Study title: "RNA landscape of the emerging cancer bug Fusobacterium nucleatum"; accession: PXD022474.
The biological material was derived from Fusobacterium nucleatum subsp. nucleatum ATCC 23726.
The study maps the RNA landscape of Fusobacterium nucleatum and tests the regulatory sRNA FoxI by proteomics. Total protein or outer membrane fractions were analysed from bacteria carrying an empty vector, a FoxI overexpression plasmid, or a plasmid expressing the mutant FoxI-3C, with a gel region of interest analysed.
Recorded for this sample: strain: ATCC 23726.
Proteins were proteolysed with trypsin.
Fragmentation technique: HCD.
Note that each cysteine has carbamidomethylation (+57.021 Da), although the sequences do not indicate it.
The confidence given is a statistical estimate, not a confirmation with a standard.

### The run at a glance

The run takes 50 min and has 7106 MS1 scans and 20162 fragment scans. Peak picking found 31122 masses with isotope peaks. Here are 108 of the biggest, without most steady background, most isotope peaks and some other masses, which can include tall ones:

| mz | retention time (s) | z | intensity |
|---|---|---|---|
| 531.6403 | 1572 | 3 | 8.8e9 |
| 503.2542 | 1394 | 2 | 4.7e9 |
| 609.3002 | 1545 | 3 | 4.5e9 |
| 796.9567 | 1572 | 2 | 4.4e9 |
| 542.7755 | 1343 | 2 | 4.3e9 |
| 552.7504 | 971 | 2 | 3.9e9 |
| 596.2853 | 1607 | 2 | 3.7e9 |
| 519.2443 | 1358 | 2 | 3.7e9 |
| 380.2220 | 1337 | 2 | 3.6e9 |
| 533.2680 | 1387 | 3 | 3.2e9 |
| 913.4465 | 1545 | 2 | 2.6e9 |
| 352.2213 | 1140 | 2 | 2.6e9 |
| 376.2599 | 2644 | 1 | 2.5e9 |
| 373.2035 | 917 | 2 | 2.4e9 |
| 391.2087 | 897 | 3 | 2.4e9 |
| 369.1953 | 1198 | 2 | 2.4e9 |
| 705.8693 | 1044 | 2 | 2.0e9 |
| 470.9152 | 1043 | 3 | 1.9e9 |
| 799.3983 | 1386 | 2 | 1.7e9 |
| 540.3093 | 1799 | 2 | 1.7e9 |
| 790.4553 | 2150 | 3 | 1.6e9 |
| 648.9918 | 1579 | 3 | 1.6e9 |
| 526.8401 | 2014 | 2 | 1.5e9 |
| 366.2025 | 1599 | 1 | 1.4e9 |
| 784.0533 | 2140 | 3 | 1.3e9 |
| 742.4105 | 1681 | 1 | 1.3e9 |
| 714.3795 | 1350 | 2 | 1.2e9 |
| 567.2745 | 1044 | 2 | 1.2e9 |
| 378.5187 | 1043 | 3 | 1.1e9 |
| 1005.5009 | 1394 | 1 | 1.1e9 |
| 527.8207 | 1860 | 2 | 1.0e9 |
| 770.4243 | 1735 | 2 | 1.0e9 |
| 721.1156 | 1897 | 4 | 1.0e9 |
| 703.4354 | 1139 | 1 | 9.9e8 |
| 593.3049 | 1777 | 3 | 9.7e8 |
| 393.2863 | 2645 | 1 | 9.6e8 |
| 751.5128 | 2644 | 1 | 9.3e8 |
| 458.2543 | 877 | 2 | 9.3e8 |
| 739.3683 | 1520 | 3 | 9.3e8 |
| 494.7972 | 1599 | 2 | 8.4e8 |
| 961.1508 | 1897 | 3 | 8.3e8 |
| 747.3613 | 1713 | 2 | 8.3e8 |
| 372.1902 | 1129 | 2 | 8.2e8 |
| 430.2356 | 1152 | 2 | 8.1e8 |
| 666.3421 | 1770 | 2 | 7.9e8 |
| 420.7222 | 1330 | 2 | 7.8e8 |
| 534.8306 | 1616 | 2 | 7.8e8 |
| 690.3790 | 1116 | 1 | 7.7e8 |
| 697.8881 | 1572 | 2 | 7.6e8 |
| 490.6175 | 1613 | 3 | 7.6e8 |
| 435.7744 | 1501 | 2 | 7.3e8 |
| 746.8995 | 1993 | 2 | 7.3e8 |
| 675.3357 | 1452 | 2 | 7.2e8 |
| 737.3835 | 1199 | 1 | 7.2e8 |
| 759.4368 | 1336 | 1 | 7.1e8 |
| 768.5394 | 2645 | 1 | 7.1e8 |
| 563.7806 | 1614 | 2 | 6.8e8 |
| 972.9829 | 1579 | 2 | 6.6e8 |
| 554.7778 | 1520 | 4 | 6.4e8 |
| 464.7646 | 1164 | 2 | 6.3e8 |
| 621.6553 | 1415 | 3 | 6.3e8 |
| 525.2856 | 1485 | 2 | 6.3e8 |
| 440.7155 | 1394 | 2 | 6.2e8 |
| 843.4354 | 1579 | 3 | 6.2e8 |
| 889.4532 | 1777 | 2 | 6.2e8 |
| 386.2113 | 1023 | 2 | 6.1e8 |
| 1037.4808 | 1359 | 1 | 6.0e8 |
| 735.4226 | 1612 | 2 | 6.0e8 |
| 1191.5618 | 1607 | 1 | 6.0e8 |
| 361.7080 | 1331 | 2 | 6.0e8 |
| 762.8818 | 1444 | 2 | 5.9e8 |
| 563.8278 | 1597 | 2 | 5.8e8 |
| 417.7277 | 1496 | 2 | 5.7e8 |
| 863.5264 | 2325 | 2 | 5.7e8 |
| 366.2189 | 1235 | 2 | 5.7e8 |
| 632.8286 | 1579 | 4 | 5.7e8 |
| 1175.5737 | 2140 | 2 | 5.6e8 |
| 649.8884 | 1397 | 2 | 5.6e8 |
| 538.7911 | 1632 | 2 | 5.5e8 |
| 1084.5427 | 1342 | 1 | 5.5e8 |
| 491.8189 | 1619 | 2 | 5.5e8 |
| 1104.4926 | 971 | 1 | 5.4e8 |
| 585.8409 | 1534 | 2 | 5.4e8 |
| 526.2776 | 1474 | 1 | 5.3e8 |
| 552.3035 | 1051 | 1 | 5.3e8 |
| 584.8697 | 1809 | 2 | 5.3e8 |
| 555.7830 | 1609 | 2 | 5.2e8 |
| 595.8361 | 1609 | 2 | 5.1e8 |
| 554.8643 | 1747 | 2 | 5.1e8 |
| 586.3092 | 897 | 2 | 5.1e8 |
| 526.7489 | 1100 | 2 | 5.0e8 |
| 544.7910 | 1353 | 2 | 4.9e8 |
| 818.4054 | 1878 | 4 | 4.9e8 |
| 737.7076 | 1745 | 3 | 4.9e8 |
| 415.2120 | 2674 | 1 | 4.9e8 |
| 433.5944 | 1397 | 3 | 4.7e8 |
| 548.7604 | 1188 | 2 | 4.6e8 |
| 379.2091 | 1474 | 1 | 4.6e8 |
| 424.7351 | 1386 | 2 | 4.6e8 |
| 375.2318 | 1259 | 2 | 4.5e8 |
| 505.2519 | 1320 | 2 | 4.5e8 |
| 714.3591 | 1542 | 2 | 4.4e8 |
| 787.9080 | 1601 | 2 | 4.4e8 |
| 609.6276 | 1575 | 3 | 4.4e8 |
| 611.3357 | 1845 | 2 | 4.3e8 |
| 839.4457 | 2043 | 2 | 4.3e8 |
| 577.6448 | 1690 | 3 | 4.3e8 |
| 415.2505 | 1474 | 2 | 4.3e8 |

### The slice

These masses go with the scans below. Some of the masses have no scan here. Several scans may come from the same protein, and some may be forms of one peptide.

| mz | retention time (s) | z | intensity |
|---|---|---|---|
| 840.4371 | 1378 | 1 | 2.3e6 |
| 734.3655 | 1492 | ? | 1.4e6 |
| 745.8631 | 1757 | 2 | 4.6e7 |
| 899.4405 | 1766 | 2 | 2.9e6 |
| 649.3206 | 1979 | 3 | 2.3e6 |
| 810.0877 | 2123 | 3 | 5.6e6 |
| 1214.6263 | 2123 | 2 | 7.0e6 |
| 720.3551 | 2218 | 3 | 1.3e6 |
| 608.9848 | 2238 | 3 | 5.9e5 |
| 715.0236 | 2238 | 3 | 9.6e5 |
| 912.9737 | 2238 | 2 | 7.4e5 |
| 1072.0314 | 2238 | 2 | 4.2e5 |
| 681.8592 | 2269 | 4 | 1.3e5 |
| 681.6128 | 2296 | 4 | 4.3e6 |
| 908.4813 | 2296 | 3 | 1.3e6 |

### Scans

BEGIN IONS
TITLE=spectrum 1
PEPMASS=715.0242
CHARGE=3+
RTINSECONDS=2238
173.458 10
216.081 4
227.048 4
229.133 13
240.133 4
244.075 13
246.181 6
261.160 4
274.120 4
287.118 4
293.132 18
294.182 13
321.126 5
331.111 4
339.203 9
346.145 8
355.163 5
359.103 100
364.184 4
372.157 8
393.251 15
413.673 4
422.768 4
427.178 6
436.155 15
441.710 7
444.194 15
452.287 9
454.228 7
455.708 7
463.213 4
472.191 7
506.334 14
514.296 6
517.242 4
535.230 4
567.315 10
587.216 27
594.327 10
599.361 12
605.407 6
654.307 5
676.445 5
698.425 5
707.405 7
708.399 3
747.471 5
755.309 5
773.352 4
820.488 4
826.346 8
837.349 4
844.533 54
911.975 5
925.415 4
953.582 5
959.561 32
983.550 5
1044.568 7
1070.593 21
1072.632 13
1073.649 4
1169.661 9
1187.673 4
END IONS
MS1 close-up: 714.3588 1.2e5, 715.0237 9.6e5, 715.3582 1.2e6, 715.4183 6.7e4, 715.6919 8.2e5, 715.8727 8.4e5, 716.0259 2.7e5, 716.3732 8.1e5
Proposed peptide: (+26.02)-M(+15.99)FDVSNTHVSYLISNVFK (prob. 90%)
From: Metallo-beta-lactamase domain protein (HMPREF0397_1186, D5RDA1)
Peak annotations:
| m/z | ion |
|---|---|
| 294.182 | y2 |
| 393.251 | y3 |
| 594.327 | y5 |
| 707.405 | y6 |
| 820.488 | y7 |
| 1070.593 | y9 |
| 1169.661 | y10 |
| 911.975 | y16 2+ |
| 321.126 | b2 |
| 436.155 | b3 |
| 535.230 | b4 |
| 837.349 | b7 |
| 372.157 | b3-CH4SO |
| 773.352 | b7-CH4SO |
| 293.132 | a2 |

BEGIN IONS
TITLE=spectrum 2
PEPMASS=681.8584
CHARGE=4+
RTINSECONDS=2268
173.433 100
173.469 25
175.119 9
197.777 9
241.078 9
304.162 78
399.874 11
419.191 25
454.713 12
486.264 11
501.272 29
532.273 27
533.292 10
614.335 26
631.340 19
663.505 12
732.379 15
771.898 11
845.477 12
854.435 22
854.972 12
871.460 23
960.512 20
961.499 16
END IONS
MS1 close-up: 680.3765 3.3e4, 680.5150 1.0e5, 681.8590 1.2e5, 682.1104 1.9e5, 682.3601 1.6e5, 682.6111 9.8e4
Proposed peptide: KSGDLLQEFFETQIKDITVLN(+0.98)ER (prob. 90%)
From: Metallo-beta-lactamase domain protein (HMPREF0397_1186, D5RDA1)
Peak annotations:
| m/z | ion |
|---|---|
| 175.119 | y1 |
| 304.162 | y2 |
| 419.191 | y3 |
| 532.273 | y4 |
| 631.340 | y5 |
| 732.379 | y6 |
| 845.477 | y7 |
| 960.512 | y8 |
| 501.272 | b5 |
| 871.460 | b8 |
| 771.898 | y13-NH3 2+ |
| 854.435 | b8-NH3 |

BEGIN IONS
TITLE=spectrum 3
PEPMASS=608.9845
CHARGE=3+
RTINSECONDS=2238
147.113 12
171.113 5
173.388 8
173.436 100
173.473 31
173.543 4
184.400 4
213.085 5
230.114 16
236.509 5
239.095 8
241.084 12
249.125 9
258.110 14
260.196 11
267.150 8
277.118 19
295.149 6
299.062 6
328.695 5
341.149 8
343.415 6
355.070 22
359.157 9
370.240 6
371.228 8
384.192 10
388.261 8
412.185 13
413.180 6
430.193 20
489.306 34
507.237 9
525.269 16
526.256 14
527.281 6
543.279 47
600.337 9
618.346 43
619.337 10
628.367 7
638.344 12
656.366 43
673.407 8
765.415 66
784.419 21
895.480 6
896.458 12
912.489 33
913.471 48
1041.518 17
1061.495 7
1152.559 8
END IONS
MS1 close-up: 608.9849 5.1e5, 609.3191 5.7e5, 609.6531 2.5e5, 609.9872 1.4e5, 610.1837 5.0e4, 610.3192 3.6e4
Proposed peptide: (+42.01)-KSGDLLQEFFETQIK (prob. 90%)
From: Metallo-beta-lactamase domain protein (HMPREF0397_1186, D5RDA1)
Peak annotations:
| m/z | ion |
|---|---|
| 147.113 | y1 |
| 260.196 | y2 |
| 388.261 | y3 |
| 489.306 | y4 |
| 618.346 | y5 |
| 765.415 | y6 |
| 912.489 | y7 |
| 1041.518 | y8 |
| 171.113 | b1 |
| 430.193 | b4 |
| 543.279 | b5 |
| 656.366 | b6 |
| 784.419 | b7 |
| 913.471 | b8 |
| 371.228 | y3-NH3 |
| 600.337 | y5-H2O |
| 1152.559 | y9-NH3 |
| 412.185 | b4-H2O |
| 525.269 | b5-H2O |
| 526.256 | b5-NH3 |
| 638.344 | b6-H2O |
| 628.367 | a6 |
| 230.114 | TQ internal |
| 249.125 | EF-CO internal |
| 258.110 | QE internal |
| 277.118 | EF internal |
| 341.149 | ETQ-H2O internal |
| 359.157 | ETQ internal |

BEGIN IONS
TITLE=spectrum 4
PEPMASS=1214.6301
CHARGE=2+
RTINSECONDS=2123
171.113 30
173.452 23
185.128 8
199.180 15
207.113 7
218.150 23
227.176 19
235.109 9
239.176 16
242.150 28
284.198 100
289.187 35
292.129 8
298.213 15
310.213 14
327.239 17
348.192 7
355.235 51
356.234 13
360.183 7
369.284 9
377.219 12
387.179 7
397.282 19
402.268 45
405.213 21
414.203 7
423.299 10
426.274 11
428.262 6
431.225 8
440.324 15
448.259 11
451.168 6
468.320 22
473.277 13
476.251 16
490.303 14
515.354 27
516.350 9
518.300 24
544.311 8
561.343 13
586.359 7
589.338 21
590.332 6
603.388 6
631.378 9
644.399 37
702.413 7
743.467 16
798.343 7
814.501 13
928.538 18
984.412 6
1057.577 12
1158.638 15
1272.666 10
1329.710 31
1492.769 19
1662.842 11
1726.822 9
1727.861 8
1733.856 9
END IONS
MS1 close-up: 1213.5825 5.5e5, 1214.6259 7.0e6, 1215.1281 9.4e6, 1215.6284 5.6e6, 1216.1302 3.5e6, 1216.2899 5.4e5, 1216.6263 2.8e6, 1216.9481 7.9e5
Proposed peptide: GILIAYASM(+15.99)YGNTENAVEILAAK (prob. 99%)
From: Metallo-beta-lactamase domain protein (HMPREF0397_1186, D5RDA1)
Peak annotations:
| m/z | ion |
|---|---|
| 218.150 | y2 |
| 289.187 | y3 |
| 402.268 | y4 |
| 515.354 | y5 |
| 644.399 | y6 |
| 743.467 | y7 |
| 814.501 | y8 |
| 928.538 | y9 |
| 1057.577 | y10 |
| 1158.638 | y11 |
| 1272.666 | y12 |
| 1329.710 | y13 |
| 1492.769 | y14 |
| 1726.822 | y16 |
| 171.113 | b2 |
| 284.198 | b3 |
| 397.282 | b4 |
| 468.320 | b5 |
| 631.378 | b6 |
| 702.413 | b7 |
| 1662.842 | y16-CH4SO |
| 369.284 | a4 |
| 440.324 | a5 |
| 603.388 | a6 |
| 185.128 | IA internal |
| 199.180 | IL-CO internal |
| 207.113 | AY-CO internal |
| 227.176 | IL internal |
| 235.109 | AY internal |
| 298.213 | LIA internal |
| 348.192 | IAY internal |

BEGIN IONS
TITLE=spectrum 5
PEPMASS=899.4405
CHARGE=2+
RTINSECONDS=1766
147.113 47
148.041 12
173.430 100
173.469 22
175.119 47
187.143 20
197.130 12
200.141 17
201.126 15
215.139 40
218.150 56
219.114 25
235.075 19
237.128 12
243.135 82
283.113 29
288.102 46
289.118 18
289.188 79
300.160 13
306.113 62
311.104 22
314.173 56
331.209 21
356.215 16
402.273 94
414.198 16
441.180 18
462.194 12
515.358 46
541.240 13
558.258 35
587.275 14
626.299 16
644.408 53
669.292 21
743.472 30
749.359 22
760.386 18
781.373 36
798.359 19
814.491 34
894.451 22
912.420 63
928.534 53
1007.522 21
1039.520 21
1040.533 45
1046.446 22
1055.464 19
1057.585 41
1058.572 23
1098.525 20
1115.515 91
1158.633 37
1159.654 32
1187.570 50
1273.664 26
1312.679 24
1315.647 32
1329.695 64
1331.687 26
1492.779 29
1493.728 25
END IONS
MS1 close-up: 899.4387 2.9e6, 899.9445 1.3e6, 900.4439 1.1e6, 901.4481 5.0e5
Relative to scan 4, this peptide measures about 630.38 Da lighter. The peaks in common include that scan's y6, y7, y8, y9, y10, y11, y13 and y14.
Proposed peptide: ASM(+15.99)YGNTENAVEILAAK (prob. 99%)
From: Metallo-beta-lactamase domain protein (HMPREF0397_1186, D5RDA1)
Peak annotations:
| m/z | ion |
|---|---|
| 147.113 | y1 |
| 218.150 | y2 |
| 289.188 | y3 |
| 402.273 | y4 |
| 515.358 | y5 |
| 644.408 | y6 |
| 743.472 | y7 |
| 814.491 | y8 |
| 928.534 | y9 |
| 1057.585 | y10 |
| 1158.633 | y11 |
| 1329.695 | y13 |
| 1492.779 | y14 |
| 306.113 | b3 |
| 200.141 | y2-H2O |
| 201.126 | y2-NH3 |
| 1312.679 | y13-NH3 |
| 288.102 | b3-H2O |
| 414.198 | ENAV internal |

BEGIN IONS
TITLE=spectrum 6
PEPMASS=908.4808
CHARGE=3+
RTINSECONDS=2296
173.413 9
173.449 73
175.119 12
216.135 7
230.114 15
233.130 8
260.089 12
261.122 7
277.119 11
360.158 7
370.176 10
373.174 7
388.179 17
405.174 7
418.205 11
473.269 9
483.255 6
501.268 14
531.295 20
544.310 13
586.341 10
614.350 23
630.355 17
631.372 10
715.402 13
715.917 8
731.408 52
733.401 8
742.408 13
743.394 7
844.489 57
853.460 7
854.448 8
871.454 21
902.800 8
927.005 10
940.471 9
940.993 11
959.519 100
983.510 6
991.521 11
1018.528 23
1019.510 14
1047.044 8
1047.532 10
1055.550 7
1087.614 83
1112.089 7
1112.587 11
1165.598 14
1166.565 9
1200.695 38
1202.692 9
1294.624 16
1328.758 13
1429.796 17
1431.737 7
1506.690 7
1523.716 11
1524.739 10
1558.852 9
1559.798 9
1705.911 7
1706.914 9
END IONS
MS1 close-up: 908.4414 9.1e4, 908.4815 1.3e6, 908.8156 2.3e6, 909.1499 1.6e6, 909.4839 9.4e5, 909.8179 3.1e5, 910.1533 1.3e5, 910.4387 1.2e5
Against scan 2, this peptide measures about 0.98 Da lighter. Shared peaks include scan 2's b5, b8 and y1. Shifted by that mass: scan 2's y3 to 418.205, y4 to 531.295, y5 to 630.355, y6 to 731.408, y7 to 844.489.
Proposed peptide: KSGDLLQEFFETQIKDITVLNER (prob. 99%)
From: Metallo-beta-lactamase domain protein (HMPREF0397_1186, D5RDA1)
Peak annotations:
| m/z | ion |
|---|---|
| 175.119 | y1 |
| 418.205 | y3 |
| 531.295 | y4 |
| 630.355 | y5 |
| 731.408 | y6 |
| 844.489 | y7 |
| 959.519 | y8 |
| 1087.614 | y9 |
| 544.310 | y9 2+ |
| 1200.695 | y10 |
| 1328.758 | y11 |
| 1429.796 | y12 |
| 715.402 | y12 2+ |
| 1558.852 | y13 |
| 1705.911 | y14 |
| 853.460 | y14 2+ |
| 927.005 | y15 2+ |
| 991.521 | y16 2+ |
| 1055.550 | y17 2+ |
| 1112.089 | y18 2+ |
| 216.135 | b2 |
| 388.179 | b4 |
| 501.268 | b5 |
| 614.350 | b6 |
| 742.408 | b7 |
| 871.454 | b8 |
| 1018.528 | b9 |
| 1165.598 | b10 |
| 1294.624 | b11 |
| 1523.716 | b13 |
| 940.471 | b16 2+ |
| 1047.532 | b18 2+ |
| 1047.044 | y17-NH3 2+ |
| 370.176 | b4-H2O |
| 483.255 | b5-H2O |
| 1506.690 | b13-NH3 |
| 902.800 | precursor-NH3 3+ |
| 230.114 | TQ internal |
| 260.089 | SGD internal |
| 277.119 | EF internal |
| 373.174 | SGDL internal |
| 405.174 | QEF internal |
| 1112.587 | y18 2+ isotope |
| 1706.914 | y14 isotope |

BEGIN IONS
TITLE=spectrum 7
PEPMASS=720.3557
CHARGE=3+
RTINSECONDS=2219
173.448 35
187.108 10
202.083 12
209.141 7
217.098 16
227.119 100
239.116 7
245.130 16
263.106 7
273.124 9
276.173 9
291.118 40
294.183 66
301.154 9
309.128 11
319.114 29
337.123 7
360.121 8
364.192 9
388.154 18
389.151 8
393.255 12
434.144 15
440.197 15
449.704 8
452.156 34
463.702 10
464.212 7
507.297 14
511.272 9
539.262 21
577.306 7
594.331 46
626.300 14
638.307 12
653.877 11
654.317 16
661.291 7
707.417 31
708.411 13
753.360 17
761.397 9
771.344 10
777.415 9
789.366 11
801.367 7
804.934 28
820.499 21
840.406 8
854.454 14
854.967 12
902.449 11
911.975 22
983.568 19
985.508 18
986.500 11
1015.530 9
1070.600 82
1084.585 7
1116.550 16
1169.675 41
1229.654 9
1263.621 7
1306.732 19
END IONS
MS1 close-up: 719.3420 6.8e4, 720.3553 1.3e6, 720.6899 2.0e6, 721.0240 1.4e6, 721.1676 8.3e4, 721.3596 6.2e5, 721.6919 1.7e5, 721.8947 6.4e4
Relative to scan 1, this peptide measures about 15.99 Da heavier. Recurring here: that scan's y2, y3, y5, y6, y7, y9, y10 and y16 2+. Shifted by that mass: that scan's b2 to 337.123, b3 to 452.156.
Proposed peptide: (+42.01)-M(+15.99)FDVSNTHVSYLISNVFK (prob. 85%)
From: Metallo-beta-lactamase domain protein (HMPREF0397_1186, D5RDA1)
Peak annotations:
| m/z | ion |
|---|---|
| 294.183 | y2 |
| 393.255 | y3 |
| 507.297 | y4 |
| 594.331 | y5 |
| 707.417 | y6 |
| 820.499 | y7 |
| 983.568 | y8 |
| 1070.600 | y9 |
| 1169.675 | y10 |
| 1306.732 | y11 |
| 653.877 | y11 2+ |
| 804.934 | y14 2+ |
| 854.454 | y15 2+ |
| 911.975 | y16 2+ |
| 985.508 | y17 2+ |
| 337.123 | b2 |
| 452.156 | b3 |
| 276.173 | y2-H2O |
| 577.306 | y5-NH3 |
| 273.124 | b2-CH4SO |
| 319.114 | b2-H2O |
| 388.154 | b3-CH4SO |
| 434.144 | b3-H2O |
| 661.291 | b11-H2O 2+ |
| 309.128 | a2 |
| 187.108 | VS internal |
| 202.083 | SN internal |
| 239.116 | TH internal |
| 263.106 | FD internal |
| 301.154 | VSN internal |
| 364.192 | SYL internal |
| 440.197 | SNTH internal |

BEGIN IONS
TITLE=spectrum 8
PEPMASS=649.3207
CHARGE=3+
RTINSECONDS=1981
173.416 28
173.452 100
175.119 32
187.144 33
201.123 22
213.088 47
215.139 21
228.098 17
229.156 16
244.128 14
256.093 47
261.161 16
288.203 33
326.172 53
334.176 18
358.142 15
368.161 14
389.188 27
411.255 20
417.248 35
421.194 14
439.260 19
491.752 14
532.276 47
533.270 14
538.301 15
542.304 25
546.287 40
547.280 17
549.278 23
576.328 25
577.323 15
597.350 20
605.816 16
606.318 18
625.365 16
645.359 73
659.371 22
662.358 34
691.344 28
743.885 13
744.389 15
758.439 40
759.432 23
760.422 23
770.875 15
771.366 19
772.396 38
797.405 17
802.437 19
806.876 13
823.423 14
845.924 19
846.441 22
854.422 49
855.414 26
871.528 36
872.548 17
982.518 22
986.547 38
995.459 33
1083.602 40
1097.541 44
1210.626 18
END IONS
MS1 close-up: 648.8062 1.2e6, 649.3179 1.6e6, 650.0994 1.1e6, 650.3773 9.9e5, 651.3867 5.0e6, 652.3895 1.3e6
Proposed peptide: (+26.02)-NDFGYLIDKYDKWSR (prob. 40%); else (+26.02)-NDFGYIIDKYDKWSR (prob. 40%)
From: Metallo-beta-lactamase domain protein (HMPREF0397_1186, D5RDA1)
Peak annotations (best match):
| m/z | ion |
|---|---|
| 175.119 | y1 |
| 576.328 | y4 |
| 691.344 | y5 |
| 854.422 | y6 |
| 982.518 | y7 |
| 491.752 | y7 2+ |
| 1097.541 | y8 |
| 549.278 | y8 2+ |
| 1210.626 | y9 |
| 605.816 | y9 2+ |
| 662.358 | y10 2+ |
| 743.885 | y11 2+ |
| 772.396 | y12 2+ |
| 845.924 | y13 2+ |
| 256.093 | b2 |
| 228.098 | a2 |
| 334.176 | GYL internal |
| 368.161 | FGY internal |
| 606.318 | y9 2+ isotope |
| 744.389 | y11 2+ isotope |

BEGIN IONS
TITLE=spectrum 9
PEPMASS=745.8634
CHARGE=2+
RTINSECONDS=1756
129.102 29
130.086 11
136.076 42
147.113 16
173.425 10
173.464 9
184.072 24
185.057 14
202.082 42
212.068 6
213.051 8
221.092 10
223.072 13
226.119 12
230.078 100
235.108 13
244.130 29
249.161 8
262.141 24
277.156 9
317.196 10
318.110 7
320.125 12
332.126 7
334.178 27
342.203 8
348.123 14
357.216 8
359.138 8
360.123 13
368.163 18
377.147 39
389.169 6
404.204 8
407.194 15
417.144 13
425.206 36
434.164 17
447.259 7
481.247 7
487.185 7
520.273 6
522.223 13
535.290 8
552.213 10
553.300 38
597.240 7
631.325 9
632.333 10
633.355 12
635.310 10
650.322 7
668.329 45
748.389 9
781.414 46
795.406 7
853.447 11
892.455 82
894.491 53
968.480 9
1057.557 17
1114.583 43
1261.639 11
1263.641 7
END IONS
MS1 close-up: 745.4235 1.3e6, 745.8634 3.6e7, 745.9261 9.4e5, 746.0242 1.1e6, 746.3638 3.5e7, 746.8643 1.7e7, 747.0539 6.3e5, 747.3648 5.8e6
Proposed peptide: NDFGYLIDKYDK (prob. 50%); else NDFGYIIDKYDK (prob. 50%)
From: Metallo-beta-lactamase domain protein (HMPREF0397_1186, D5RDA1)
Peak annotations (best match):
| m/z | ion |
|---|---|
| 147.113 | y1 |
| 262.141 | y2 |
| 425.206 | y3 |
| 553.300 | y4 |
| 668.329 | y5 |
| 781.414 | y6 |
| 894.491 | y7 |
| 1057.557 | y8 |
| 1114.583 | y9 |
| 1261.639 | y10 |
| 631.325 | y10 2+ |
| 230.078 | b2 |
| 377.147 | b3 |
| 434.164 | b4 |
| 597.240 | b5 |
| 129.102 | y1-H2O |
| 130.086 | y1-NH3 |
| 244.130 | y2-H2O |
| 407.194 | y3-H2O |
| 535.290 | y4-H2O |
| 650.322 | y5-H2O |
| 520.273 | y8-H2O 2+ |
| 212.068 | b2-H2O |
| 213.051 | b2-NH3 |
| 359.138 | b3-H2O |
| 360.123 | b3-NH3 |
| 417.144 | b4-NH3 |
| 202.082 | a2 |
| 221.092 | GY internal |
| 249.161 | YL-CO internal |
| 277.156 | YL internal |
| 320.125 | DFG internal |
| 334.178 | GYL internal |
| 342.203 | LID internal |
| 357.216 | IDK internal |
| 368.163 | FGY internal |
| 447.259 | GYLI internal |
| 481.247 | FGYL internal |
| 522.223 | DKYD internal |
| 136.076 | immonium Y |

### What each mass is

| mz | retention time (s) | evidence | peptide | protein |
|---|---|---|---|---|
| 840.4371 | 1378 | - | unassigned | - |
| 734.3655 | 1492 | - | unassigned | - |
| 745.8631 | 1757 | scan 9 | NDFGYLIDKYDK (I or L uncertain) | Metallo-beta-lactamase domain protein (D5RDA1) |
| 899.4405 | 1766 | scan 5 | ASM(+15.99)YGNTENAVEILAAK | Metallo-beta-lactamase domain protein (D5RDA1) |
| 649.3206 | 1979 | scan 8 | (+26.02)-NDFGYLIDKYDKWSR (I or L uncertain) | Metallo-beta-lactamase domain protein (D5RDA1) |
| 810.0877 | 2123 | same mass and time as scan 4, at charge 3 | GILIAYASM(+15.99)YGNTENAVEILAAK | Metallo-beta-lactamase domain protein (D5RDA1) |
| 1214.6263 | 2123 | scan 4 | GILIAYASM(+15.99)YGNTENAVEILAAK | Metallo-beta-lactamase domain protein (D5RDA1) |
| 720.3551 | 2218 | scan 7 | (+42.01)-M(+15.99)FDVSNTHVSYLISNVFK | Metallo-beta-lactamase domain protein (D5RDA1) |
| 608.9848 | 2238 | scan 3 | (+42.01)-KSGDLLQEFFETQIK | Metallo-beta-lactamase domain protein (D5RDA1) |
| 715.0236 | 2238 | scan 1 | (+26.02)-M(+15.99)FDVSNTHVSYLISNVFK | Metallo-beta-lactamase domain protein (D5RDA1) |
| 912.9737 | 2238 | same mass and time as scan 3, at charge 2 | (+42.01)-KSGDLLQEFFETQIK | Metallo-beta-lactamase domain protein (D5RDA1) |
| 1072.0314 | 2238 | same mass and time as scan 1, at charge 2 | (+26.02)-M(+15.99)FDVSNTHVSYLISNVFK | Metallo-beta-lactamase domain protein (D5RDA1) |
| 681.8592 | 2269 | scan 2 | KSGDLLQEFFETQIKDITVLN(+0.98)ER | Metallo-beta-lactamase domain protein (D5RDA1) |
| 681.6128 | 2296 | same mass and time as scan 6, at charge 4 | KSGDLLQEFFETQIKDITVLNER | Metallo-beta-lactamase domain protein (D5RDA1) |
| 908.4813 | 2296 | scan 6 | KSGDLLQEFFETQIKDITVLNER | Metallo-beta-lactamase domain protein (D5RDA1) |

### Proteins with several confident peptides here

- Scans 1, 2, 3, 4, 5, 6, 7, 8 and 9: 7 peptides of Metallo-beta-lactamase domain protein (HMPREF0397_1186, D5RDA1). These scans cover residues 237-251, 258-280, 291-308 and 355-377 of its 405 residues.